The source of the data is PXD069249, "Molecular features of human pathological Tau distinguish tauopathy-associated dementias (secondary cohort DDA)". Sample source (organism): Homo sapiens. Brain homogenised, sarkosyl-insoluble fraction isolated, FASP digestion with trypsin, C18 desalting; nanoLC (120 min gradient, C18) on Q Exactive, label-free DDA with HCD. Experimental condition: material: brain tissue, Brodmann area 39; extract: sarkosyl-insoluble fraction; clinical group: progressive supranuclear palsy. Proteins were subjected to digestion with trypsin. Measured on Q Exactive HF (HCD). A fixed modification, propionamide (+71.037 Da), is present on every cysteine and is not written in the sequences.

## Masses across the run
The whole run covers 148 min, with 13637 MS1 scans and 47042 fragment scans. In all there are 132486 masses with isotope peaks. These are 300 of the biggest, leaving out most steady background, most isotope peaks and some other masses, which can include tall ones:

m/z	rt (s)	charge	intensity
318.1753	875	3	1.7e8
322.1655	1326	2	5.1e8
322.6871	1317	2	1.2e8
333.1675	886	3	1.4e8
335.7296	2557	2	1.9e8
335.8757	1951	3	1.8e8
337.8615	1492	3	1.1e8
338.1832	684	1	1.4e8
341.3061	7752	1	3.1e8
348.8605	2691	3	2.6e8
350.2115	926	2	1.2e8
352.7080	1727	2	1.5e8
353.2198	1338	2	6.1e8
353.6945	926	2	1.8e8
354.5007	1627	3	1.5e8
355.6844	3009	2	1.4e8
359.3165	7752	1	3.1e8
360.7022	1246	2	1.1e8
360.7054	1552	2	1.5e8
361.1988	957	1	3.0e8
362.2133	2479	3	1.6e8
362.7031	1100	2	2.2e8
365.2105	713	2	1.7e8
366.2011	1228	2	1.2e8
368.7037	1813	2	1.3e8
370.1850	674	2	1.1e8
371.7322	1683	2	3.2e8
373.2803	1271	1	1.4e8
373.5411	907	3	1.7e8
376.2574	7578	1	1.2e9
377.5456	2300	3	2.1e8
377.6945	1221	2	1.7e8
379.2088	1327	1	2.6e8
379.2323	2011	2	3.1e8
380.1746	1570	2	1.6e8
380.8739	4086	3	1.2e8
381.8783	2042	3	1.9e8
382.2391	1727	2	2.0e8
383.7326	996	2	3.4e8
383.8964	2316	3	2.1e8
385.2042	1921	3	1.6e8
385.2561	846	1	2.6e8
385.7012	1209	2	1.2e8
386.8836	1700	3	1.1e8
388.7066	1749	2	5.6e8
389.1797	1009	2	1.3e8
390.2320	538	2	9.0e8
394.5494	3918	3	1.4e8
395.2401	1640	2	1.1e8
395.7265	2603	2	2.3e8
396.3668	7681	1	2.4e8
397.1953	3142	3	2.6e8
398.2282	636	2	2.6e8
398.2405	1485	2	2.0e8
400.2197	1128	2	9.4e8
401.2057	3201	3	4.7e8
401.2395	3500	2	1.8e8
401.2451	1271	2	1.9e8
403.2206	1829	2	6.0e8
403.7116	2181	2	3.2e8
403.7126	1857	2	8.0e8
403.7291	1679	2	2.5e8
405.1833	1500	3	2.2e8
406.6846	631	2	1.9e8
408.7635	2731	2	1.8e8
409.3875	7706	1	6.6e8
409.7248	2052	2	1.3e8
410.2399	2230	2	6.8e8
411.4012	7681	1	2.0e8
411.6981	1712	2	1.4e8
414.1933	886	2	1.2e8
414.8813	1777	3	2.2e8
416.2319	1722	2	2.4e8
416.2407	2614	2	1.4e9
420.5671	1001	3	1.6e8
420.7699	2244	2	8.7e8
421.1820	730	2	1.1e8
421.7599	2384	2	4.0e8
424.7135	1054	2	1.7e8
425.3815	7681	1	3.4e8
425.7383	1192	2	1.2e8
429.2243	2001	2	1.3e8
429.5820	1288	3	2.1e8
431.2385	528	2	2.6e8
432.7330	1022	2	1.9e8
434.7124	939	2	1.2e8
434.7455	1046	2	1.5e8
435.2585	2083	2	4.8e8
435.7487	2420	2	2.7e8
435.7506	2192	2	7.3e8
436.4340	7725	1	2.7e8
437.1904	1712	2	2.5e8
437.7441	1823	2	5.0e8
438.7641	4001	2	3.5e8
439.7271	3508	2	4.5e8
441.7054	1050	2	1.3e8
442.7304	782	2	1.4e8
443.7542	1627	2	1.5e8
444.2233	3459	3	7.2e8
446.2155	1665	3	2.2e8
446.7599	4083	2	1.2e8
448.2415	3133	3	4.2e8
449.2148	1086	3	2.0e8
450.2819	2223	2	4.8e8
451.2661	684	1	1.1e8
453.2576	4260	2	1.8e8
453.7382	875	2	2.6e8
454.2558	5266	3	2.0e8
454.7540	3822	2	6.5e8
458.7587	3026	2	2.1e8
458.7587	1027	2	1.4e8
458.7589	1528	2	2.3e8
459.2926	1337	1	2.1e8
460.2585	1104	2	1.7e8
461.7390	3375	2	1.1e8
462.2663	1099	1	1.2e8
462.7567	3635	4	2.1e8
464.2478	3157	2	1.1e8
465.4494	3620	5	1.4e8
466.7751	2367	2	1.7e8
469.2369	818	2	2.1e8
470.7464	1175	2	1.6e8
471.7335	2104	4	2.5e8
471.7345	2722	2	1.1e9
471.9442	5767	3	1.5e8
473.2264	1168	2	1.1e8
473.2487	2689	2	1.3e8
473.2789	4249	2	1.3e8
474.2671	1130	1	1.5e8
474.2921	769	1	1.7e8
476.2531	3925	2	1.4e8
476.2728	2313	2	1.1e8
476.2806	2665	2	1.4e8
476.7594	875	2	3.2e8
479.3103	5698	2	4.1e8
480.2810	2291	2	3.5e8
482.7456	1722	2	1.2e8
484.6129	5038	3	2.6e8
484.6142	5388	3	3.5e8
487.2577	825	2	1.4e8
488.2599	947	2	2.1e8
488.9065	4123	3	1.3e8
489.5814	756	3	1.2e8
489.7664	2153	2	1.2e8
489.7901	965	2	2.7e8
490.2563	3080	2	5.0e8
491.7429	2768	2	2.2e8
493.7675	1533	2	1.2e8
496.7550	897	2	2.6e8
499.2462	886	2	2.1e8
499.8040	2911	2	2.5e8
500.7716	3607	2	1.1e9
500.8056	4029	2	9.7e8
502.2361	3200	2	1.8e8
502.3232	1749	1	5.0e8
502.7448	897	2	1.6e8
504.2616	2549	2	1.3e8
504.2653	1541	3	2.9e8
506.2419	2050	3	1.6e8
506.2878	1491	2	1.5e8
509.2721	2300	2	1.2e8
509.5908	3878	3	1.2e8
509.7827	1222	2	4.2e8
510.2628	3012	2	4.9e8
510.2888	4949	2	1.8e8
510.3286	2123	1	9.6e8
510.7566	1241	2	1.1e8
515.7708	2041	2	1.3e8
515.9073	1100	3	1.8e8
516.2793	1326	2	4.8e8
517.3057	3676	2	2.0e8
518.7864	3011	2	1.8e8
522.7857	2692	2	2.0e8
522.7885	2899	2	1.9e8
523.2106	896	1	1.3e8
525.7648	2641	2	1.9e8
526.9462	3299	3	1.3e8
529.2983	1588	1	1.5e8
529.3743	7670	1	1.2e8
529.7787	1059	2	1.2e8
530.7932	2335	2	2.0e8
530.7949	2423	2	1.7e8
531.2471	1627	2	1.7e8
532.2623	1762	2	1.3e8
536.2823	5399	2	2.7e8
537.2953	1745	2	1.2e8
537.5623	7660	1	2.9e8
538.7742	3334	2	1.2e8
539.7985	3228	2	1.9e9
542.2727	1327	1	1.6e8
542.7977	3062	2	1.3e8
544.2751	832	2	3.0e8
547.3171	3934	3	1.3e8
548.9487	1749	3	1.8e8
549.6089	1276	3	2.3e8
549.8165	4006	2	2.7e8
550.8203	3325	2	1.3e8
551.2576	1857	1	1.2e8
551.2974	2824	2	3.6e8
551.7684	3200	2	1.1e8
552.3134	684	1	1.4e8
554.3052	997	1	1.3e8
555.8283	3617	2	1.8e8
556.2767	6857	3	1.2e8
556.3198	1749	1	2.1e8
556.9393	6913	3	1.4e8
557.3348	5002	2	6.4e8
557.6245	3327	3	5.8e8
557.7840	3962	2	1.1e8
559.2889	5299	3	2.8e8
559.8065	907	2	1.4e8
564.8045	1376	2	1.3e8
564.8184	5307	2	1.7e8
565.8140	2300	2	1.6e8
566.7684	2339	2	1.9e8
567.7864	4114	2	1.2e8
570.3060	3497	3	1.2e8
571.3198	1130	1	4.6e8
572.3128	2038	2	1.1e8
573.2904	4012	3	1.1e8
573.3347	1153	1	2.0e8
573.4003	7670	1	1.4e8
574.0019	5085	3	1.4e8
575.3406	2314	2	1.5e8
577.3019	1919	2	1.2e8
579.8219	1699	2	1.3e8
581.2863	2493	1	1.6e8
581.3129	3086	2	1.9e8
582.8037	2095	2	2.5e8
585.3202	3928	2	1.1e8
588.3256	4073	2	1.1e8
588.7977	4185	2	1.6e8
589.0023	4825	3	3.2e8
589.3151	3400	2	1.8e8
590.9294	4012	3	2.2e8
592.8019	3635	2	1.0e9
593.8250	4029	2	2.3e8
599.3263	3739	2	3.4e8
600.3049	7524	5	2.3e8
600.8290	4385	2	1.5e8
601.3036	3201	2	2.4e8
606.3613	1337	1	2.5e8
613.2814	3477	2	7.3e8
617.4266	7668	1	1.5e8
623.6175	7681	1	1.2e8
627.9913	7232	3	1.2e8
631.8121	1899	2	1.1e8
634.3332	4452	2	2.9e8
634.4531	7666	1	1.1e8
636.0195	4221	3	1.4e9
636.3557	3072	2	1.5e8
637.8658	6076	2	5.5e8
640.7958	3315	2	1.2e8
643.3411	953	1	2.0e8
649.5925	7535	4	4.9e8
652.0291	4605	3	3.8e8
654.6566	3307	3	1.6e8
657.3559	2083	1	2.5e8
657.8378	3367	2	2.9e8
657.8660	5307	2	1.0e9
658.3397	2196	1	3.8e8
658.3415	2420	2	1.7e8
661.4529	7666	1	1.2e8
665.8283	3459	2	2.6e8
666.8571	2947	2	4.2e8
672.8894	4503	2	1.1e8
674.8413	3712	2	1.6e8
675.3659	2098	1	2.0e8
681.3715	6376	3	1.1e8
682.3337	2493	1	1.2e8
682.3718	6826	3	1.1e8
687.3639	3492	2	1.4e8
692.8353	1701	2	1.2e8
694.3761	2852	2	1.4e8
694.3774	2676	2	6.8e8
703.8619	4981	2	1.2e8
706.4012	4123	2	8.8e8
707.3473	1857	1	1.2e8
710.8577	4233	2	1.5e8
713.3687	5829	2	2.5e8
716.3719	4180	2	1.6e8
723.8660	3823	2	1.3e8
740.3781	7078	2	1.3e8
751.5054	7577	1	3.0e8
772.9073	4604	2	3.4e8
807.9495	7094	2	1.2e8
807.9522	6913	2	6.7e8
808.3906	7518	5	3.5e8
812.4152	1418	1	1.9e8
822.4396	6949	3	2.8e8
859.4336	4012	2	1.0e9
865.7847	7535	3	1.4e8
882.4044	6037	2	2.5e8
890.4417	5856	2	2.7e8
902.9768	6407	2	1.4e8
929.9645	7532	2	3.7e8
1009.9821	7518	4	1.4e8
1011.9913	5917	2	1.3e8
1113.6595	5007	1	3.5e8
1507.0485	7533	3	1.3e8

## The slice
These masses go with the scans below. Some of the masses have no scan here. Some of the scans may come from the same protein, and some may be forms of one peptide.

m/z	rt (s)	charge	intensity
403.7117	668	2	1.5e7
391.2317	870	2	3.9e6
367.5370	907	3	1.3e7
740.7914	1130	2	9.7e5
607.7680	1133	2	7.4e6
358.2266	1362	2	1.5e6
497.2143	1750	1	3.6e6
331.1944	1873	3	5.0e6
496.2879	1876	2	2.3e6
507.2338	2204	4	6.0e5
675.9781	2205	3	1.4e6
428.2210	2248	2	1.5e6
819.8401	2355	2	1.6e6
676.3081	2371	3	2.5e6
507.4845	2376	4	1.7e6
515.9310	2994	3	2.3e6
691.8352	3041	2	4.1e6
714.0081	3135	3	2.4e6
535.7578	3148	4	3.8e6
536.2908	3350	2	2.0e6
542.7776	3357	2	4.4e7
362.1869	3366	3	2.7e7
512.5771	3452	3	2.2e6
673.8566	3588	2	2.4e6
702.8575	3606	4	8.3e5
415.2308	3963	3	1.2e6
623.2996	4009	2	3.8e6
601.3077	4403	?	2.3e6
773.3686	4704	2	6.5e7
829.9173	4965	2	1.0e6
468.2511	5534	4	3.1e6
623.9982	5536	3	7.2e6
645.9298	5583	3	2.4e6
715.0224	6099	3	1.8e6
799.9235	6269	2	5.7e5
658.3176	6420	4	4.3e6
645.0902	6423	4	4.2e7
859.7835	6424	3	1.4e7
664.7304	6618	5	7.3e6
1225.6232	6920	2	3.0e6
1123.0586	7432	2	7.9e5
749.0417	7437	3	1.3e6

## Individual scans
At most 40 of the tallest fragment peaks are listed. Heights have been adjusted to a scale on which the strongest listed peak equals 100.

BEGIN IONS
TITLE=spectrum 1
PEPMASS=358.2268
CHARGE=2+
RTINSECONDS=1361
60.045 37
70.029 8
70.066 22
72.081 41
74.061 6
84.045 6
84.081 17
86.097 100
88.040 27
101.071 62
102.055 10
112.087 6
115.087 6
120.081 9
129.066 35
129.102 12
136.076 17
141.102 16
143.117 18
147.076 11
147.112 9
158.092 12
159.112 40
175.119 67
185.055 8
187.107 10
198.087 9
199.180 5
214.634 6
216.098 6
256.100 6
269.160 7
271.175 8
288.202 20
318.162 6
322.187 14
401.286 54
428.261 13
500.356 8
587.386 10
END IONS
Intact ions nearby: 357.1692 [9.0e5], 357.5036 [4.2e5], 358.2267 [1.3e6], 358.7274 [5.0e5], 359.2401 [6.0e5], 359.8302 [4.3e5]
What each peak is: 86.097 imm L/I, 175.119 y1, 101.071 a2, 401.286 y3, 72.081 imm V, 159.112 int. SV-CO, 60.045 imm S, 129.066 b2, 288.202 y2, 158.092 y1-NH3, 587.386 y5, 187.107 int. SV, 198.087 b3-H2O, 500.356 y4, 271.175 y2-NH3, 112.087 imm R-NH3, 216.098 b3
Interpretation: GASVIIR (confidence 45%); else GASVILR (confidence 45%); else GASVLLR (confidence 10%)
These differ only by I and L, which have the same mass.
Source protein: Haloacid dehalogenase-like hydrolase domain-containing protein 2 (HDHD2, Q9H0R4) (or a close relative)

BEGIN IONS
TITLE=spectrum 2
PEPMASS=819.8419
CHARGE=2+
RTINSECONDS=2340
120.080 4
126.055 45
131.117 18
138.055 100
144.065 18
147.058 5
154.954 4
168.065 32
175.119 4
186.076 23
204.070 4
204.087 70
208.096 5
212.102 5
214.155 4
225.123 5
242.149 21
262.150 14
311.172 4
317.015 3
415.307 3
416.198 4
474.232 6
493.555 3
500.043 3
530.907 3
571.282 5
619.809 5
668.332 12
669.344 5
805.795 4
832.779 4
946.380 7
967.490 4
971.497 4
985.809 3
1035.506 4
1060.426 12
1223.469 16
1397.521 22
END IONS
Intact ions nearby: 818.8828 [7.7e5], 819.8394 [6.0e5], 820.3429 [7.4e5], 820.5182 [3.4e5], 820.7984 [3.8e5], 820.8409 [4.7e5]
What each peak is: 1397.521 y11, 242.149 b2, 1223.469 y10, 225.123 b2-NH3, 416.198 b3, 214.155 a2, 175.119 y1
Interpretation: LQCQCQNGGTCDR (confidence 90%)
Source protein: Tyrosine-protein kinase receptor Tie-1 (TIE1, P35590)

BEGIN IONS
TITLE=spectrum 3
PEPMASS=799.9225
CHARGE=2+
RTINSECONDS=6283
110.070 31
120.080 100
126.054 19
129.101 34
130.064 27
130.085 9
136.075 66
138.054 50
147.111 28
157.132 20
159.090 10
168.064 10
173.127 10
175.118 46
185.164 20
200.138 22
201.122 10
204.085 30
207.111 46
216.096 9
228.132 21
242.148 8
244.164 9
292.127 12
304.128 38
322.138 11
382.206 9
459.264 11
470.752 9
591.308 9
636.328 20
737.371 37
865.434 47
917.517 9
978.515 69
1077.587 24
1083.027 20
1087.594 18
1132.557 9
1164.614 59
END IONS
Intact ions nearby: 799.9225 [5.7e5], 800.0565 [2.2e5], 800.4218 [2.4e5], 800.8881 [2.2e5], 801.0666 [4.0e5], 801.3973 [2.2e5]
What each peak is: 120.080 imm F, 978.515 y9, 1164.614 y11, 865.434 y8, 175.118 y1, 304.128 b3-H2O, 737.371 y7, 1077.587 y10, 636.328 y6, 322.138 b3, 173.127 int. IS-CO, 201.122 int. IS, 242.148 int. LQ
Interpretation: SSFISVLQTSSSSLR (confidence 99%)
Source protein: CD82 antigen (CD82, P27701)

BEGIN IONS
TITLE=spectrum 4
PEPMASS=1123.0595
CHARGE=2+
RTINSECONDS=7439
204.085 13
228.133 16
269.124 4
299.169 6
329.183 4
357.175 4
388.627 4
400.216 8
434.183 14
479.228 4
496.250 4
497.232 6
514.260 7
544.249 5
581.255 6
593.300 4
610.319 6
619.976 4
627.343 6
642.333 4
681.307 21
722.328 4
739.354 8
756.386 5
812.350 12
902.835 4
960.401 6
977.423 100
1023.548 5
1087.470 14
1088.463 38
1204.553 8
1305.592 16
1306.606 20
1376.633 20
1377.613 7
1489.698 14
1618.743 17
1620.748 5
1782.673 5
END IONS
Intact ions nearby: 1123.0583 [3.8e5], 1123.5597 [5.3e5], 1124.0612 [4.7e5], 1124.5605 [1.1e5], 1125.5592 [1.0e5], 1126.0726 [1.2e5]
What each peak is: 977.423 y8, 1088.463 y9-NH3, 681.307 int. PGQNFH, 1376.633 y12, 1306.606 y11+i, 1618.743 y14, 1305.592 y11, 228.133 b2, 1489.698 y13, 434.183 y3, 739.354 b7-NH3, 1204.553 y10, 400.216 b4, 514.260 b5, 497.232 b5-NH3, 581.255 y4, 960.401 y8-NH3, 627.343 b6, 299.169 b3, 610.319 b6-NH3, 544.249 int. PGQNF, 756.386 b7, 1023.548 b10-H2O, 357.175 int. NIE, 496.250 b5-H2O, 329.183 int. TNI
Interpretation: LNATNIELATVQPGQNFHMF (confidence 99%)
Source protein: Proteasome subunit alpha type-5 (PSMA5, P28066)

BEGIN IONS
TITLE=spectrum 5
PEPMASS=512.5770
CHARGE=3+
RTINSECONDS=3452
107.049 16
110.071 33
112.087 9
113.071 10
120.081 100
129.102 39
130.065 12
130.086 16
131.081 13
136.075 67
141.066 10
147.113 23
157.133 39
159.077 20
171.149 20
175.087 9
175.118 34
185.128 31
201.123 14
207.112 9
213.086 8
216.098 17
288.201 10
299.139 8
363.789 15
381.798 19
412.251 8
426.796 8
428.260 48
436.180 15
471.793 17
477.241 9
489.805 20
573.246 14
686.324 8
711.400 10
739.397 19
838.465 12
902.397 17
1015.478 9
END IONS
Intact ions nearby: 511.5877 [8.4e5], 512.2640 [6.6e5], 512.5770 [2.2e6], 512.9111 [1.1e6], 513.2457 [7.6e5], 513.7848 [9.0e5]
What each peak is: 120.081 imm F, 129.102 y1-H2O, 110.071 imm H, 147.113 y1, 159.077 b2, 902.397 y7, 130.086 y1-NH3, 436.180 y3, 573.246 y4, 131.081 a2, 141.066 b2-H2O, 1015.478 y8, 686.324 y5
Interpretation: GTFSQLSELHCDK (confidence 99%)
Source protein: Hemoglobin subunit delta (HBD, P02042) (or a close relative)

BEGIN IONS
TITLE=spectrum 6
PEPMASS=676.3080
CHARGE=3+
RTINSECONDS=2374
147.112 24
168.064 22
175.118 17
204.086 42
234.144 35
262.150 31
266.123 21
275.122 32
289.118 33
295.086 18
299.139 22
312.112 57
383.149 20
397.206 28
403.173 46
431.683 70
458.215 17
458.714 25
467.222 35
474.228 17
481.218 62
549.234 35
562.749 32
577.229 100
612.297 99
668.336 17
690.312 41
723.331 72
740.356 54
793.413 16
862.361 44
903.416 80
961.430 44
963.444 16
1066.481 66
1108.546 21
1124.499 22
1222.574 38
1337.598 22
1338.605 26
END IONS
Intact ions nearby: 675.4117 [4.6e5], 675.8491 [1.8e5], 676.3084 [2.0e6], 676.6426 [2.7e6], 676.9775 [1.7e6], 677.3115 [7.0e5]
What each peak is: 577.229 b5, 612.297 y6, 903.416 y8, 723.331 y7-NH3, 431.683 b8(2+), 1066.481 y9, 481.218 b9(2+), 312.112 b2, 740.356 y7, 403.173 b7(2+), 961.430 b9, 862.361 b8, 690.312 b6, 1222.574 y11, 549.234 a5, 234.144 y2, 289.118 b5(2+), 562.749 b10(2+), 397.206 y3, 1338.605 y12+i, 147.112 y1, 1337.598 y12, 1124.499 b10, 266.123 int. HAG, 383.149 b3
Interpretation: CHAGHLN(deam)GVYYQGGTYSK (confidence 99%)
Source protein: Fibrinogen gamma chain (FGG, P02679)

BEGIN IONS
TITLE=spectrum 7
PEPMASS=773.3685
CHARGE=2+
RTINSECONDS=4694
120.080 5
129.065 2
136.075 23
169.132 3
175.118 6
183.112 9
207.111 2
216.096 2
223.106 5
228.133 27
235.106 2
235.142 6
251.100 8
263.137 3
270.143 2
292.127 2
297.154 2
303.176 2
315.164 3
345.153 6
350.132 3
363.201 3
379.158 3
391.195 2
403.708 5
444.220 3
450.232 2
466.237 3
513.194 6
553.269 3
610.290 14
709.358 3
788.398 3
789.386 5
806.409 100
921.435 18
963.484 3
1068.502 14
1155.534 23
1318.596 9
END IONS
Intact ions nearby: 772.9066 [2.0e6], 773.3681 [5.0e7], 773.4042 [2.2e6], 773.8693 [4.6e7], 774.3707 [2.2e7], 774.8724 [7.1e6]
What each peak is: 806.409 y7, 228.133 b3, 136.075 imm Y, 1155.534 y10, 921.435 y8, 610.290 y5, 1068.502 y9, 1318.596 y11, 251.100 int. YS, 513.194 int. YSFD, 235.142 int. VY-CO, 175.118 y1, 120.080 imm F, 223.106 int. YS-CO, 403.708 y7(2+), 789.386 y7-NH3, 466.237 y3, 553.269 y4, 709.358 y6, 379.158 int. SYQ, 363.201 a4, 350.132 int. SFD, 263.137 int. VY, 788.398 y7-H2O, 129.065 b2, 292.127 int. YQ, 303.176 y2, 207.111 int. SF-CO, 391.195 b4, 235.106 int. SF
Interpretation: GAVYSFDPVGSYQR (confidence 99%)
Source protein: Proteasome subunit beta type-1 (PSMB1, P20618)

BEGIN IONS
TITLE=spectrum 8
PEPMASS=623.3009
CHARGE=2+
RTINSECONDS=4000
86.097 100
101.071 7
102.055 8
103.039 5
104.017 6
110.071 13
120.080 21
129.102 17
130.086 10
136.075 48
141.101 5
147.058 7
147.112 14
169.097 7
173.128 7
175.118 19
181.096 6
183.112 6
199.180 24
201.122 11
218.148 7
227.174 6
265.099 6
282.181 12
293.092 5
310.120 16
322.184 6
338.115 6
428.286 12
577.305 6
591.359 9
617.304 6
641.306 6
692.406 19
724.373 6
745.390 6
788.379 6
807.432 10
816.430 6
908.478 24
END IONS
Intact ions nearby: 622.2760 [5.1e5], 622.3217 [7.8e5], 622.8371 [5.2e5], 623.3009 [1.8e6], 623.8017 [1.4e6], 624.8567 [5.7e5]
What each peak is: 86.097 imm L/I, 136.075 imm Y, 908.478 y8, 120.080 imm F, 692.406 y6, 175.118 y1, 310.120 a2, 807.432 y7, 591.359 y5, 338.115 b2, 322.184 y2
Interpretation: YCTDTGVLFR (confidence 99%)
Source protein: Xaa-Pro dipeptidase (PEPD, P12955)

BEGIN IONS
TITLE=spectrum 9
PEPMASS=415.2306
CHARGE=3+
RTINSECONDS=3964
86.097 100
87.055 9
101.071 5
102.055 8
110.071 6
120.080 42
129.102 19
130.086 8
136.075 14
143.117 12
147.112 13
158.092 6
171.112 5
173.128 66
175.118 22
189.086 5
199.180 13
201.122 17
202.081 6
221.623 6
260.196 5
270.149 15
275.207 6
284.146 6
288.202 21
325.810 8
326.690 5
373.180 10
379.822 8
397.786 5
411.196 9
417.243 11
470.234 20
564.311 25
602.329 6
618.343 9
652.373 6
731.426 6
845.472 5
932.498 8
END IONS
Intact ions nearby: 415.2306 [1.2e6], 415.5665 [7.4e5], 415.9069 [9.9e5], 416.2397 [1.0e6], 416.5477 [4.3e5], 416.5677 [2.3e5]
What each peak is: 86.097 imm L/I, 120.080 imm F, 564.311 y4, 175.118 y1, 288.202 y2, 470.234 b4, 417.243 y3, 373.180 b3, 102.055 imm E, 158.092 y1-NH3, 284.146 b5(2+), 189.086 a2
Interpretation: SERPPIFEIR (confidence 99%)
Source protein: Prolow-density lipoprotein receptor-related protein 1 (LRP1, Q07954)

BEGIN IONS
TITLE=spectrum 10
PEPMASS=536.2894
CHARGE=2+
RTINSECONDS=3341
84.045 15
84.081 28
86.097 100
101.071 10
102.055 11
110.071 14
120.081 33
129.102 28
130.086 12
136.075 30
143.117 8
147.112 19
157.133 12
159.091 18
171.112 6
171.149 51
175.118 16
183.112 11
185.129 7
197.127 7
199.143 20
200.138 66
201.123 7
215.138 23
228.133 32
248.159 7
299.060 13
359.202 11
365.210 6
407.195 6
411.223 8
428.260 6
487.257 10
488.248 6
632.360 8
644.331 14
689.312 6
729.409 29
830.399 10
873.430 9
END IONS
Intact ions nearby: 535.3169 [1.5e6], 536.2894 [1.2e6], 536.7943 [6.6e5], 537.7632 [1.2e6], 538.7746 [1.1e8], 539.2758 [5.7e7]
What each peak is: 86.097 imm L/I, 171.149 a2, 136.075 imm Y, 84.081 imm K-NH3, 129.102 y1-H2O, 199.143 b2, 147.112 y1, 130.086 y1-NH3, 873.430 y7, 411.223 y3, 248.159 y2, 689.312 y5
Interpretation: VVAIYDYTK (confidence 99%)
Source protein: Abl interactor 1 (ABI1, Q8IZP0) (or a close relative)

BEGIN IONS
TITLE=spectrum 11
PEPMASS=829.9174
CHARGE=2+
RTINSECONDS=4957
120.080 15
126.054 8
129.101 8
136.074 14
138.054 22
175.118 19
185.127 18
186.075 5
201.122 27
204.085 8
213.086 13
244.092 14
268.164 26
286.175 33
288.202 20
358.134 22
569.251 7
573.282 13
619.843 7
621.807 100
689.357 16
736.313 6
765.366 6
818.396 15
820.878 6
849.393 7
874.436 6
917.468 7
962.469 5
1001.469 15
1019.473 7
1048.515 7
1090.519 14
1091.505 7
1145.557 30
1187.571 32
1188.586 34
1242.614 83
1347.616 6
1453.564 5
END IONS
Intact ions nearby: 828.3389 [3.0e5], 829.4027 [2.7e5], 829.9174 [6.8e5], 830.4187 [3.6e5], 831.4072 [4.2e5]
What each peak is: 621.807 y12(2+), 1242.614 y12, 286.175 b3, 1145.557 y11, 268.164 b3-H2O, 175.118 y1, 185.127 b2, 689.357 y7, 818.396 y8, 244.092 int. GEG, 573.282 y11(2+), 917.468 y9
Interpretation: LATMPPMVEGEGLASR (confidence 99%)
Source protein: Ankyrin-2 (ANK2, Q01484)

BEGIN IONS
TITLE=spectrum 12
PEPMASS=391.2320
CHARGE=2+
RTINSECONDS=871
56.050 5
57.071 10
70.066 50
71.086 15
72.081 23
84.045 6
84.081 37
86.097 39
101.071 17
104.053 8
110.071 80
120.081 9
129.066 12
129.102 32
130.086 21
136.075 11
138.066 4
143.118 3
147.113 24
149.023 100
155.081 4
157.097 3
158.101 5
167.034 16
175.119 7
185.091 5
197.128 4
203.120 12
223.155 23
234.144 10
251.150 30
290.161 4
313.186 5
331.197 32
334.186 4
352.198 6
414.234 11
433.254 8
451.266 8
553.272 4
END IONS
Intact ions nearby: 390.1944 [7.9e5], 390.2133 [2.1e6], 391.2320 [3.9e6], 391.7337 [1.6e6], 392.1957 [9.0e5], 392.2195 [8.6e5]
What each peak is: 110.071 imm H, 70.066 imm P, 86.097 imm L/I, 84.081 imm K-NH3, 129.102 y1-H2O, 331.197 y3, 251.150 b2, 147.113 y1, 223.155 a2, 130.086 y1-NH3, 234.144 y2, 451.266 b4, 433.254 b4-H2O, 313.186 y3-H2O, 185.091 int. PS, 157.097 int. PS-CO
Interpretation: HLSIPSK (confidence 99%)
Source protein: Cilia- and flagella-associated protein 91 (CFAP91, Q7Z4T9)

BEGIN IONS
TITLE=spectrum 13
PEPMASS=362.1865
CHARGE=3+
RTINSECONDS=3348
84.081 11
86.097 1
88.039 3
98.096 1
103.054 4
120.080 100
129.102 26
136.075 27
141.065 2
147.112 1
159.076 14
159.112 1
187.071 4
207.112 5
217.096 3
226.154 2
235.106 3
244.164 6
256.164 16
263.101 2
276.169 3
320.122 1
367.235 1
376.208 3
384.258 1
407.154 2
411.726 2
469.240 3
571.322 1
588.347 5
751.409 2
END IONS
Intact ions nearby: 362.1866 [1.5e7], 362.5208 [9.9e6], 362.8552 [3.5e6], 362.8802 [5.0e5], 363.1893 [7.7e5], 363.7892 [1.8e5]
What each peak is: 120.080 imm F, 136.075 imm Y, 129.102 y1-H2O, 84.081 imm K-NH3, 588.347 y5, 235.106 a2, 376.208 y6(2+), 88.039 a1, 751.409 y6, 263.101 b2, 411.726 y7(2+), 571.322 y5-NH3, 147.112 y1
Interpretation: DFAYVARDK (confidence 98%)
Source protein: Amyloid beta precursor protein binding family B member 1 (APBB1, O00213) (or a close relative)

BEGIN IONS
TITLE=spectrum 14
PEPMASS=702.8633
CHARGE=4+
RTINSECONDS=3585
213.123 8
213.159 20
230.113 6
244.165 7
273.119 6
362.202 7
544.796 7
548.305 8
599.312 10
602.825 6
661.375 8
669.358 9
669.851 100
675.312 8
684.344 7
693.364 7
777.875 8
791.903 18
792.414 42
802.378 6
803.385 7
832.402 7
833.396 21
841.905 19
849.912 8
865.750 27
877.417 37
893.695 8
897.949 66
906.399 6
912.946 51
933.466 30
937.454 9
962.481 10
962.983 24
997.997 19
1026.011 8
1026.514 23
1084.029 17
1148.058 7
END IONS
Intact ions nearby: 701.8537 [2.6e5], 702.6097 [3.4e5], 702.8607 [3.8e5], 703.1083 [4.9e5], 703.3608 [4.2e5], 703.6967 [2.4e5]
What each peak is: 897.949 y17(2+), 933.466 y18(2+), 865.750 y25(3+), 1026.514 y20(2+)+i, 213.159 b2, 791.903 y15(2+), 599.312 y11(2+), 1026.011 y20(2+), 832.402 b17-H2O(2+), 684.344 y20(3+), 1148.058 y22(2+)
Interpretation: IVTAQEN(deam)GKAPDGQTVAGEVMGPQRPR via the M+1 peak (confidence 50%); else IVTAQENGKAPDGQTVAGEVMGPQRPR via the M+2 peak (confidence 40%)
The extra dalton could be deamidation or an isotope peak.
Source protein: WD repeat-containing protein 44 (WDR44, Q5JSH3)

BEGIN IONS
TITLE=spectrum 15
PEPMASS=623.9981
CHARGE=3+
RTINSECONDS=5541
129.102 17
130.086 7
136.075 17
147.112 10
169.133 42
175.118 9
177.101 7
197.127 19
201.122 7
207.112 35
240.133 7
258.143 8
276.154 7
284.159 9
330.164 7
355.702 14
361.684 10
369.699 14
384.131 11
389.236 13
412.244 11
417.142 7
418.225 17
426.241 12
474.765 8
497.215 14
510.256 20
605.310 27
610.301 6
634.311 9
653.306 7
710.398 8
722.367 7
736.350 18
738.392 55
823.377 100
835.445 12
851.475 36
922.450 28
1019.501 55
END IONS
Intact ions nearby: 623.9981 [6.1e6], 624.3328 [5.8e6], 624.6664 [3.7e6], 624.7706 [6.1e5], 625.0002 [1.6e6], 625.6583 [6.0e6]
What each peak is: 823.377 y7, 1019.501 y9, 738.392 b6, 169.133 int. PV-CO, 851.475 b7, 922.450 y8, 605.310 y5, 510.256 y9(2+), 197.127 int. PV, 736.350 y6, 129.102 y1-H2O, 497.215 int. DHML, 369.699 b6(2+), 389.236 y3, 426.241 b7(2+), 384.131 int. DHM, 147.112 y1, 284.159 int. PVS, 258.143 y2-H2O, 474.765 b8(2+), 710.398 a6, 276.154 y2, 130.086 y1-NH3, 330.164 int. SEL
Interpretation: LKDHMLIPVSMSELEK (confidence 99%)
Source protein: N(G),N(G)-dimethylarginine dimethylaminohydrolase 1 (DDAH1, O94760)

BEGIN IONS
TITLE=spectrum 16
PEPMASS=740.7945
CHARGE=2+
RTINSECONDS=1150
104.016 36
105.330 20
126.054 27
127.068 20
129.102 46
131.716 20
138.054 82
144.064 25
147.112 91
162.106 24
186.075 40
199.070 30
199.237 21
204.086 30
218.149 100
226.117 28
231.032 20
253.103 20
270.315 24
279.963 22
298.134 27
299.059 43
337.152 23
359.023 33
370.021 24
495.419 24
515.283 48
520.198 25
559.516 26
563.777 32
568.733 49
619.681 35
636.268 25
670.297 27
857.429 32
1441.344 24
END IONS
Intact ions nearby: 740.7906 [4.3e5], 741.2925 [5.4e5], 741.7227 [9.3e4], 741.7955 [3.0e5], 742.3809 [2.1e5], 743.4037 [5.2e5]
What each peak is: none
Interpretation: unknown

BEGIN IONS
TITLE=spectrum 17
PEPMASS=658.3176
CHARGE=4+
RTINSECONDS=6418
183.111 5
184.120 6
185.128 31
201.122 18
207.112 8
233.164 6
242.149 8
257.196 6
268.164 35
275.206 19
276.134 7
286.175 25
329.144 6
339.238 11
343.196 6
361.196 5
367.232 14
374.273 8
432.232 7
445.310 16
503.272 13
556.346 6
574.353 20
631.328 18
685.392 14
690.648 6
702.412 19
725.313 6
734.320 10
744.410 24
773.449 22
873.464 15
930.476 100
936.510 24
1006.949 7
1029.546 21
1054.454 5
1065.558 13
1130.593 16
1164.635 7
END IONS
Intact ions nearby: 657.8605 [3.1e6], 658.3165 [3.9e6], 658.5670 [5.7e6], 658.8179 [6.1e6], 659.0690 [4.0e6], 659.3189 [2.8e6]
What each peak is: 268.164 b3-H2O, 185.128 b2, 286.175 b3, 936.510 y8, 773.449 y7, 574.353 y5, 702.412 y6, 275.206 y2, 201.122 int. TV, 445.310 y4, 367.232 b4-H2O, 1065.558 y9, 374.273 y3, 276.134 int. FQ, 329.144 int. AQE, 556.346 y5-H2O, 343.196 y6-NH3(2+), 257.196 y2-H2O, 183.111 int. TV-H2O
Interpretation: AITVFSPDGHLFQVEYAQEAVKK, carrying an iron(III) ion in place of three protons (+52.911 Da) at an undetermined site (confidence 90%)
Source protein: Proteasome subunit alpha type-7 (PSMA7, O14818) (or a close relative)

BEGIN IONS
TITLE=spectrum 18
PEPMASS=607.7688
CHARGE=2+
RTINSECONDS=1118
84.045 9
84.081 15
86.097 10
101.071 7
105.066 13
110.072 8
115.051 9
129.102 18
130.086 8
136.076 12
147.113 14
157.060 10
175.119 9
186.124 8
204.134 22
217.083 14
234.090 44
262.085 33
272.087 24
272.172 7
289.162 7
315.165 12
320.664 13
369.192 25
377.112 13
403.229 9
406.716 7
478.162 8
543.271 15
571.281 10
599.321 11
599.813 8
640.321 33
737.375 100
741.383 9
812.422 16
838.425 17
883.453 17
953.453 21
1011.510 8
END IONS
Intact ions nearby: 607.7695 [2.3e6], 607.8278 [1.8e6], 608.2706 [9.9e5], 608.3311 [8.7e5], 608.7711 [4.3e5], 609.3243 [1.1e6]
What each peak is: 737.375 y6, 234.090 a2, 640.321 y5, 262.085 b2, 369.192 y6(2+), 953.453 y8, 838.425 y7, 543.271 y4, 217.083 int. DT, 320.664 y5(2+), 377.112 b3, 175.119 y1, 478.162 b4, 272.172 y2
Interpretation: SCDTPPPCPR (confidence 99%)
Source protein: Immunoglobulin heavy constant gamma 3 (IGHG3, P01860)

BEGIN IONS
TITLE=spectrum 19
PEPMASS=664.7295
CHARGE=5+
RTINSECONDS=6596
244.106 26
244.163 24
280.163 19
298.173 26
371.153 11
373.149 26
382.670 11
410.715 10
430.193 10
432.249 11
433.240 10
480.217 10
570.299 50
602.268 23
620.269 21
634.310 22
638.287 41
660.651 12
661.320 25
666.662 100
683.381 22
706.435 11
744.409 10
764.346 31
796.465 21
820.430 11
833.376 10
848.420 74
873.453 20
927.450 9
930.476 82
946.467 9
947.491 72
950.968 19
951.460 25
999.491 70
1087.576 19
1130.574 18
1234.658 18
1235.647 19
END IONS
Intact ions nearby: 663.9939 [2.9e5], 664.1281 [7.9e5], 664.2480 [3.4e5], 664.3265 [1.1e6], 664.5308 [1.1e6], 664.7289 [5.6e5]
What each peak is: none
Interpretation: unknown

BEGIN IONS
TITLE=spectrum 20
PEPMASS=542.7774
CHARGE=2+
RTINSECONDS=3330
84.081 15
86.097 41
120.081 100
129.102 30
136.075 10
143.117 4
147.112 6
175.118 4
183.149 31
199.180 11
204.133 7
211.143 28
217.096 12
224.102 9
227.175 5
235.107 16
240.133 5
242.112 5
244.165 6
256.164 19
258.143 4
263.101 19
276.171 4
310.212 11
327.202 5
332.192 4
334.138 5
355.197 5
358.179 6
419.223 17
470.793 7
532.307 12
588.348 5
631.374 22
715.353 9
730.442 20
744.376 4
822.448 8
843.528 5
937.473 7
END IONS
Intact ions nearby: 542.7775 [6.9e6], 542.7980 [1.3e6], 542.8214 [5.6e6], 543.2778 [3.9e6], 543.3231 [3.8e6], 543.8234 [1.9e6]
The same neutral mass as scan 13, at another charge and at about the same time. Shared peaks include scan 13's b2, y1 and y5.
What each peak is: 120.081 imm F, 129.102 y1-H2O, 263.101 b2, 235.107 a2, 84.081 imm K-NH3, 136.075 imm Y, 822.448 y7, 147.112 y1, 588.348 y5, 334.138 b3
Interpretation: DFAYVARDK (confidence 95%)
Source protein: Amyloid beta precursor protein binding family B member 1 (APBB1, O00213) (or a close relative)

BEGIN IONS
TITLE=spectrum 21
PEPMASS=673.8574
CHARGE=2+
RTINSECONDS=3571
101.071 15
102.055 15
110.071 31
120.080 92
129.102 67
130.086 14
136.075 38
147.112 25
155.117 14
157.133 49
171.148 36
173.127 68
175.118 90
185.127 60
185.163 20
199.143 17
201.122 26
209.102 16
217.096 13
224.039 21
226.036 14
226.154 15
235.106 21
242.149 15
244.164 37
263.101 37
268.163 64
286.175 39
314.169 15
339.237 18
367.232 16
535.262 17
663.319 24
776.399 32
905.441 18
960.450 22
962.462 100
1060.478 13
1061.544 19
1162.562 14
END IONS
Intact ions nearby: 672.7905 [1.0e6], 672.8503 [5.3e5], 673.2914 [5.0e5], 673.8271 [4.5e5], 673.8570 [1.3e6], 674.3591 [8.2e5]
What each peak is: 129.102 y1-H2O, 776.399 y6, 147.112 y1, 663.319 y5, 1061.544 y8, 905.441 y7, 535.262 y4, 101.071 imm Q, 102.055 a1, 130.086 y1-NH3
Interpretation: ERREIQAWMK (confidence 90%)
Source protein: Ciliogenesis and planar polarity effector 1 (CPLANE1, Q9H799)

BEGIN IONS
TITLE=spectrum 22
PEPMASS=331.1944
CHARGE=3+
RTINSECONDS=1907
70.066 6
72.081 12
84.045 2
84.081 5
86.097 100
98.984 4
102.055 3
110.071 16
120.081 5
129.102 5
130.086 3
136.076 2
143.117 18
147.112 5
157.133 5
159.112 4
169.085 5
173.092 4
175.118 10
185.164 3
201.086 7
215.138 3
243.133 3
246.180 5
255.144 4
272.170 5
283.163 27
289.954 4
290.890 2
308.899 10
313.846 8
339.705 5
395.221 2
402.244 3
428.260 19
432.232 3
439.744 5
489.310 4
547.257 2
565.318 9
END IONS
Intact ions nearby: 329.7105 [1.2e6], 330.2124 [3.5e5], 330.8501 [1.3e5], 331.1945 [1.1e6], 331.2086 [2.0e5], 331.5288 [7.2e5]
What each peak is: 86.097 imm L/I, 283.163 y5(2+), 428.260 y4, 110.071 imm H, 72.081 imm V, 175.118 y1, 565.318 y5, 201.086 int. AE, 70.066 imm P, 157.133 a2, 339.705 y6(2+), 272.170 y2, 439.744 y8(2+), 173.092 int. AE-CO, 255.144 y2-NH3, 243.133 int. EI, 215.138 int. EI-CO, 102.055 imm E, 395.221 y7-H2O(2+), 84.045 imm E-H2O
Interpretation: LAEIHGVPR (confidence 99%)
Source protein: Dihydropyrimidinase-related protein 4 (DPYSL4, O14531)

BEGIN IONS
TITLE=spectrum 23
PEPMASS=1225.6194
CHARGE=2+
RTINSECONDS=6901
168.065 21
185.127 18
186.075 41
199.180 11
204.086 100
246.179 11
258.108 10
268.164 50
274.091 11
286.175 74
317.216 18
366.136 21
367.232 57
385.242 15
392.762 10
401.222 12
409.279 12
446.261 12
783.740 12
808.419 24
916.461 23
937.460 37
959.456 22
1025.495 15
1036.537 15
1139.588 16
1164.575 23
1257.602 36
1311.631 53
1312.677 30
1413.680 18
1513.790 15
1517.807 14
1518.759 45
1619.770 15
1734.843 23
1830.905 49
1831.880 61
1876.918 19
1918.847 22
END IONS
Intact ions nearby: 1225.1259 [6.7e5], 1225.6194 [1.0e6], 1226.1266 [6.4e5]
What each peak is: 286.175 b3, 367.232 b4-H2O, 1311.631 y11, 268.164 b3-H2O, 1830.905 y16, 937.460 y8, 808.419 y7, 1164.575 y10, 959.456 y17(2+), 317.216 y3, 185.127 b2, 1025.495 b10, 1036.537 y9, 385.242 b4, 446.261 y4, 246.179 y2, 258.108 int. QE
Interpretation: AITVFSPDGHLFQVEYAQEAVK via the M+1 peak (confidence 35%); else AITVFSPDGHLFQ(deam)VEYAQEAVK (confidence 10%)
The extra dalton could be deamidation or an isotope peak.
Source protein: Proteasome subunit alpha type-7 (PSMA7, O14818) (or a close relative), if the peptide is right

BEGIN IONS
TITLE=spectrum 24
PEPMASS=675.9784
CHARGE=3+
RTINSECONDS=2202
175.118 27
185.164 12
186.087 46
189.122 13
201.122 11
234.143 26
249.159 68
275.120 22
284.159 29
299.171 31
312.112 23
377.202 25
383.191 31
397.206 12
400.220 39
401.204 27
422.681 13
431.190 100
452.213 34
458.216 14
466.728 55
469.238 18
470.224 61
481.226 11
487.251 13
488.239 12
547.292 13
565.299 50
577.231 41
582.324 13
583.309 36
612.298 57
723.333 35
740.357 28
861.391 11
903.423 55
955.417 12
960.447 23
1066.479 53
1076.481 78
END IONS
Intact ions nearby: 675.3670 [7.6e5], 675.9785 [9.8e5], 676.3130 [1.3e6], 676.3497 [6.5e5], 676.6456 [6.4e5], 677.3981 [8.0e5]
Relative to scan 6, this peptide measures about 0.99 Da lighter. Shared peaks include scan 6's b2, b5, y2, y3, y6, y7, y8 and y9. Shifted by that mass, divided by the ion's charge: that scan's b8 to 861.391, b8(2+) to 431.190, b9 to 960.447.
What each peak is: 431.190 b8(2+), 612.298 y6, 903.423 y8, 1066.479 y9, 186.087 int. QG, 577.231 b5, 723.333 y7-NH3, 452.213 y8(2+), 740.357 y7, 234.143 y2, 960.447 b9, 312.112 b2, 422.681 b8-NH3(2+), 397.206 y3, 481.226 y4-NH3, 861.391 b8
Interpretation: CHAGHLNGVYYQGGTYSK (confidence 99%)
Source protein: Fibrinogen gamma chain (FGG, P02679)

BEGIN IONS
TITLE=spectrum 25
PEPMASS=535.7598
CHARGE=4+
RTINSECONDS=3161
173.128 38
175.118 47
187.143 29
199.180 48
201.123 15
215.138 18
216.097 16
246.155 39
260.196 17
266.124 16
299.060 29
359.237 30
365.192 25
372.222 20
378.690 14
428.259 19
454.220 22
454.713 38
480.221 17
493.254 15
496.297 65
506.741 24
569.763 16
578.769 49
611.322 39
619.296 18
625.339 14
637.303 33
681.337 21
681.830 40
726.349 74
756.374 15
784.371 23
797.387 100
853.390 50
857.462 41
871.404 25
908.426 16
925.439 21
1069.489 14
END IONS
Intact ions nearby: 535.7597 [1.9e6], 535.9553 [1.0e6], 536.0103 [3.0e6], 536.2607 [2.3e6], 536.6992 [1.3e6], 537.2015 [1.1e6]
What each peak is: 797.387 y7, 726.349 y6, 496.297 y4, 853.390 b8-H2O, 578.769 y11(2+), 175.118 y1, 611.322 y5, 246.155 y2, 173.128 int. SL-CO, 454.713 y8-NH3(2+), 637.303 b6, 359.237 y3, 365.192 b3, 871.404 b8, 506.741 y9(2+), 784.371 b7, 454.220 y8-H2O(2+), 925.439 y8, 619.296 b6-H2O, 908.426 y8-NH3, 216.097 int. QS, 266.124 int. HQ, 569.763 y11-H2O(2+), 756.374 a7, 201.123 int. SL, 493.254 b4, 1069.489 y10
Interpretation: NLHQSGFSLSGSQADDHIAR (confidence 99%)
Source protein: Dihydropyrimidinase-related protein 4 (DPYSL4, O14531)

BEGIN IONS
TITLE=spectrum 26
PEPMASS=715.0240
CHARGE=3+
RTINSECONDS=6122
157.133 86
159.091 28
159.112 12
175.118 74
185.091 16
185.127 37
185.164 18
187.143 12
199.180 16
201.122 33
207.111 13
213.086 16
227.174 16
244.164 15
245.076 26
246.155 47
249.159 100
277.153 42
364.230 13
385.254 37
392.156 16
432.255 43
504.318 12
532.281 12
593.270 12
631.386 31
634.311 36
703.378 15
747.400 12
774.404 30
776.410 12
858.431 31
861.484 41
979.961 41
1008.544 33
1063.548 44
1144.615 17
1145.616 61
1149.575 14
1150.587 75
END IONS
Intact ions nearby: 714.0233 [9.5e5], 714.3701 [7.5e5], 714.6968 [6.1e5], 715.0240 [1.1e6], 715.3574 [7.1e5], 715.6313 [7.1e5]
What each peak is: 157.133 a2, 175.118 y1, 1145.616 y9, 861.484 y7, 979.961 y15(2+), 385.254 y3, 185.127 b2, 1008.544 y8, 631.386 y5, 776.410 y12(2+)
Interpretation: ALDEYYDKHFTEFVPLR (confidence 99%)
Source protein: V-type proton ATPase catalytic subunit A (ATP6V1A, P38606)

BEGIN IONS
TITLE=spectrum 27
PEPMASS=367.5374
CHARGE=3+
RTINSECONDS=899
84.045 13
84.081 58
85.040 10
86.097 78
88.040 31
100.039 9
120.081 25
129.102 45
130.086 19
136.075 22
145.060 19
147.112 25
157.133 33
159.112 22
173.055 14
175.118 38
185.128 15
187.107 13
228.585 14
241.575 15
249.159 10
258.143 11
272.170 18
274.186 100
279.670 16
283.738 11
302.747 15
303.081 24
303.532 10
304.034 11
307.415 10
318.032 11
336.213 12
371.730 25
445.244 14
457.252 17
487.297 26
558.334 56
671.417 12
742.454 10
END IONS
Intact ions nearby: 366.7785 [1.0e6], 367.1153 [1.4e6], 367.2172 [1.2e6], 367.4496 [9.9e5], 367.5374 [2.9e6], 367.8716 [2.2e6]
What each peak is: 86.097 imm L/I, 84.081 imm K-NH3, 558.334 y5, 175.118 y1, 88.040 a1, 487.297 y4, 371.730 y7(2+), 145.060 a2, 272.170 y2, 279.670 y5(2+), 173.055 b2, 671.417 y6, 336.213 y6(2+), 258.143 int. SVA, 742.454 y7
Interpretation: DGSVAIASKPR (confidence 90%)
Source protein: Succinyl-CoA:3-ketoacid coenzyme A transferase 1, mitochondrial (OXCT1, P55809)

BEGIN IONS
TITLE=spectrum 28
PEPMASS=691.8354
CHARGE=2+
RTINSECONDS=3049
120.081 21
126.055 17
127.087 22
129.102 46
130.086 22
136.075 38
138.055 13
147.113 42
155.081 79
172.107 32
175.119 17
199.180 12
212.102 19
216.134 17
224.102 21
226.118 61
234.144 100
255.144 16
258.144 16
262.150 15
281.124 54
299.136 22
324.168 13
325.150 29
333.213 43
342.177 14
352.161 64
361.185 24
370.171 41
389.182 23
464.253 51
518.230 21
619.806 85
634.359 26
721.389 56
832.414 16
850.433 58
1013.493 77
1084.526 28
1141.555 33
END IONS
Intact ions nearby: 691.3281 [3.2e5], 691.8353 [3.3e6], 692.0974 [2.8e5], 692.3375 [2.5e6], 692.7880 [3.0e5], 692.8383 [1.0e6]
What each peak is: 234.144 y2, 619.806 y12(2+), 155.081 int. GP, 1013.493 y9, 352.161 b5-H2O, 226.118 int. PGA, 850.433 y8, 721.389 y7, 281.124 b4-H2O, 464.253 y4, 129.102 y1-H2O, 333.213 y3, 147.113 y1, 370.171 b5, 136.075 imm Y, 1141.555 y11, 1084.526 y10, 634.359 y6, 389.182 int. PGAY, 299.136 b4, 130.086 y1-NH3, 127.087 int. GP-CO, 224.102 b3-H2O, 212.102 int. GPG, 216.134 y2-H2O, 832.414 y8-H2O, 258.144 int. SGI, 342.177 a5
Interpretation: SGPGAYESGIMVSK (confidence 99%)
Source protein: Voltage-dependent calcium channel subunit alpha-2/delta-1 (CACNA2D1, P54289)

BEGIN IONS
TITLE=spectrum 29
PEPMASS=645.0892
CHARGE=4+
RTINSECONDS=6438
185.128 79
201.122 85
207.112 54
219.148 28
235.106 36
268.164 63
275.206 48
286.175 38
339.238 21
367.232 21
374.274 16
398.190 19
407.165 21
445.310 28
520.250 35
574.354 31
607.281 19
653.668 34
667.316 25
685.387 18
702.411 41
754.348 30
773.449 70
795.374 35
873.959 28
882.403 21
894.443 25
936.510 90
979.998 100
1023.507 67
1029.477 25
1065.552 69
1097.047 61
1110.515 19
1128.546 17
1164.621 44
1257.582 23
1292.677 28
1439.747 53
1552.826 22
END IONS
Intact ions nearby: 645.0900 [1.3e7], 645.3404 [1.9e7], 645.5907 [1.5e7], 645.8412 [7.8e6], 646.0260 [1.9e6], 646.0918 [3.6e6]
Relative to scan 17, the neutral mass is about 52.91 Da lighter. Shared peaks include scan 17's y2, y3, y4, y5, y6, y7, y8 and y9.
What each peak is: 979.998 y17(2+), 936.510 y8, 201.122 int. TV, 185.128 b2, 773.449 y7, 1065.552 y9, 1023.507 y18(2+), 268.164 b3-H2O, 1097.047 y19(2+), 207.112 int. FS-CO, 1439.747 y12, 275.206 y2, 1164.621 y10, 702.411 y6, 286.175 b3, 235.106 int. FS, 520.250 int. PDGHL, 653.668 y17(3+), 574.354 y5, 445.310 y4, 1292.677 y11, 873.959 y15(2+), 667.316 int. PDGHLF, 1552.826 y13, 367.232 b4-H2O, 407.165 int. PDGH, 685.387 y6-NH3, 374.274 y3
Interpretation: AITVFSPDGHLFQVEYAQEAVKK (confidence 99%)
Source protein: Proteasome subunit alpha type-7 (PSMA7, O14818) (or a close relative)

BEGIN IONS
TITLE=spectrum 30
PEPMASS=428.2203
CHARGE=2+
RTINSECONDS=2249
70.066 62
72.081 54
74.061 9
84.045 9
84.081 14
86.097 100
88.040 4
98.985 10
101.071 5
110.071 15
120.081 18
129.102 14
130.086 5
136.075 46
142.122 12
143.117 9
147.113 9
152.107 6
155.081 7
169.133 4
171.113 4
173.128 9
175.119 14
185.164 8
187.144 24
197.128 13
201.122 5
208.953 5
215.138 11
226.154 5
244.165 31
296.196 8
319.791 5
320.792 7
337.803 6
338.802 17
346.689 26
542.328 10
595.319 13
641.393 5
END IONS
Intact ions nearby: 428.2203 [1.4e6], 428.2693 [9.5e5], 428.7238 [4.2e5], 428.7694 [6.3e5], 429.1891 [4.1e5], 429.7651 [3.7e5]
What each peak is: 86.097 imm L/I, 70.066 imm P, 136.075 imm Y, 346.689 y6(2+), 175.119 y1, 595.319 y5, 143.117 int. GL-CO, 155.081 int. PG, 171.113 int. GL
Interpretation: YPGLYSR (confidence 98%)
Source protein: Alpha-mannosidase 2C1 (MAN2C1, Q9NTJ4)

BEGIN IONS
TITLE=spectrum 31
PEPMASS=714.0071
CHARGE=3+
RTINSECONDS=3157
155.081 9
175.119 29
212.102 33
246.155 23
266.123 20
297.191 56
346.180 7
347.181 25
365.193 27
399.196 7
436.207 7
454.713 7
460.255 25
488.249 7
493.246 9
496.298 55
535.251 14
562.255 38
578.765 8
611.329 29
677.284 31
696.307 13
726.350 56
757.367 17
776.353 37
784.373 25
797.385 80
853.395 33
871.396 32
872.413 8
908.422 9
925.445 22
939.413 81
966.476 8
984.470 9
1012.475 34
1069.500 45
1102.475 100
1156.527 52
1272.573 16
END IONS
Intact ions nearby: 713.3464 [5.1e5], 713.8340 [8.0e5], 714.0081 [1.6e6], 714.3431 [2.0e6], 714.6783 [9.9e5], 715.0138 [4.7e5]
Same neutral mass as scan 25, at another charge and at about the same time. The peaks in common include scan 25's y2, y4, y5, y6, y7, y8, y10 and y11(2+).
What each peak is: 939.413 b18-NH3(2+), 797.385 y7, 726.350 y6, 496.298 y4, 1156.527 y11, 1069.500 y10, 1012.475 y9, 853.395 b8-H2O, 871.396 b8, 611.329 y5, 175.119 y1, 365.193 b3, 347.181 b3-H2O, 784.373 b7, 246.155 y2, 925.445 y8, 266.123 int. HQ, 535.251 y10(2+), 493.246 b4, 984.470 b9, 908.422 y8-NH3, 578.765 y11(2+), 966.476 b9-H2O, 454.713 y8-NH3(2+), 436.207 b8(2+), 399.196 y7(2+)
Interpretation: NLHQSGFSLSGSQADDHIAR (confidence 99%)
Source protein: Dihydropyrimidinase-related protein 4 (DPYSL4, O14531)
Likely co-fragmented peptide: GPGLYYVDSEGNR [z=2] - 155.081 b2, 212.102 b3, 346.180 y3, 488.249 b5, 562.255 y5, 677.284 y6, 776.353 y7, 1102.475 y9, 1272.573 y11

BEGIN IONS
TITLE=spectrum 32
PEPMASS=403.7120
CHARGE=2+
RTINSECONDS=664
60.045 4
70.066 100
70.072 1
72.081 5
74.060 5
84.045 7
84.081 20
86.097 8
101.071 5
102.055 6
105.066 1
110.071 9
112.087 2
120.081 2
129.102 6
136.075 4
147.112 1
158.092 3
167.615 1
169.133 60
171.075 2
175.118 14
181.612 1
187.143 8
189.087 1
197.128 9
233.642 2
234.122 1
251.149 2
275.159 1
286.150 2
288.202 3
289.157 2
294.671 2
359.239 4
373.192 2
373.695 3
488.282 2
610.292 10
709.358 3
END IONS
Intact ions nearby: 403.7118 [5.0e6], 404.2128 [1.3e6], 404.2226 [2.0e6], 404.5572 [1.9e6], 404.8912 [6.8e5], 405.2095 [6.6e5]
Compared with scan 7, this peptide measures about 739.31 Da lighter. Recurring here: scan 7's y1, y5 and y6.
What each peak is: 70.066 imm P, 169.133 a2, 175.118 y1, 610.292 y5, 197.128 b2, 84.045 imm Q-NH3, 72.081 imm V, 101.071 imm Q, 136.075 imm Y, 60.045 imm S, 709.358 y6, 158.092 y1-NH3, 286.150 y2-NH3, 112.087 imm R-NH3
Interpretation: PVGSYQR (confidence 80%)
Source protein: Proteasome subunit beta type-1 (PSMB1, P20618), if the peptide is right

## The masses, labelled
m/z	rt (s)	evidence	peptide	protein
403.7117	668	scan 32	PVGSYQR (uncertain)	PSMB1, if the peptide is right
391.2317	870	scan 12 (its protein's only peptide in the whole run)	HLSIPSK	CFAP91 (rests on one peptide)
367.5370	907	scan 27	DGSVAIASKPR	OXCT1
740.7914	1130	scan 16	no label	-
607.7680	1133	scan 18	SCDTPPPCPR	IGHG3
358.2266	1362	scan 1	GASVIIR (I or L uncertain)	HDHD2 (or a close relative)
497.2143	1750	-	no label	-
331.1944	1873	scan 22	LAEIHGVPR	DPYSL4
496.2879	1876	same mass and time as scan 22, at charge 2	LAEIHGVPR	DPYSL4
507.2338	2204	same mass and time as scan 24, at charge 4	CHAGHLNGVYYQGGTYSK	FGG
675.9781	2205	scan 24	CHAGHLNGVYYQGGTYSK	FGG
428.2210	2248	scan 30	YPGLYSR	MAN2C1
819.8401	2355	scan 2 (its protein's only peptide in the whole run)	LQCQCQNGGTCDR	TIE1 (rests on one peptide)
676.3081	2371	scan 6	CHAGHLN(deam)GVYYQGGTYSK	FGG
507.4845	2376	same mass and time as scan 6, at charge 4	CHAGHLN(deam)GVYYQGGTYSK	FGG
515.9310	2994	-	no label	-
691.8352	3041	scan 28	SGPGAYESGIMVSK	CACNA2D1
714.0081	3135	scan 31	NLHQSGFSLSGSQADDHIAR	DPYSL4
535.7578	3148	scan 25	NLHQSGFSLSGSQADDHIAR	DPYSL4
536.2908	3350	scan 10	VVAIYDYTK	ABI1 (or a close relative)
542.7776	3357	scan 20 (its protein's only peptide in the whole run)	DFAYVARDK	APBB1 (or a close relative) (rests on one peptide)
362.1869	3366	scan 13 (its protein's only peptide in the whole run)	DFAYVARDK	APBB1 (or a close relative) (rests on one peptide)
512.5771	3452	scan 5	GTFSQLSELHCDK	HBD (or a close relative)
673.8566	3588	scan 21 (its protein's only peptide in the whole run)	ERREIQAWMK	CPLANE1 (rests on one peptide)
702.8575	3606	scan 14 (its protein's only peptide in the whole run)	IVTAQEN(deam)GKAPDGQTVAGEVMGPQRPR via the M+1 peak (uncertain)	WDR44 (rests on one peptide)
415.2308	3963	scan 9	SERPPIFEIR	LRP1
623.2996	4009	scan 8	YCTDTGVLFR	PEPD
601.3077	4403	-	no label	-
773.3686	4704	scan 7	GAVYSFDPVGSYQR	PSMB1
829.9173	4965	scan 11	LATMPPMVEGEGLASR	ANK2
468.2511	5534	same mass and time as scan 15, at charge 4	LKDHMLIPVSMSELEK	DDAH1
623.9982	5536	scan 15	LKDHMLIPVSMSELEK	DDAH1
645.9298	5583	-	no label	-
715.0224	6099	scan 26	ALDEYYDKHFTEFVPLR	ATP6V1A
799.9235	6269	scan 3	SSFISVLQTSSSSLR	CD82
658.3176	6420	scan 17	AITVFSPDGHLFQVEYAQEAVKK, carrying an iron(III) ion in place of three protons (+52.911 Da) at an undetermined site	PSMA7 (or a close relative)
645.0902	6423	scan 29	AITVFSPDGHLFQVEYAQEAVKK	PSMA7 (or a close relative)
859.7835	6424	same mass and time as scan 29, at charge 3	AITVFSPDGHLFQVEYAQEAVKK	PSMA7 (or a close relative)
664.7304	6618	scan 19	no label	-
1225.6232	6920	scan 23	AITVFSPDGHLFQVEYAQEAVK via the M+1 peak (only a guess)	PSMA7 (or a close relative), if the peptide is right
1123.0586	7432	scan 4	LNATNIELATVQPGQNFHMF	PSMA5
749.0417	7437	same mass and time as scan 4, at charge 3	LNATNIELATVQPGQNFHMF	PSMA5

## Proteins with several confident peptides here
- Scans 22, 25 and 31: 2 peptides of Dihydropyrimidinase-related protein 4 (DPYSL4, O14531). These scans cover residues 488-496 and 533-552 of its 572 residues.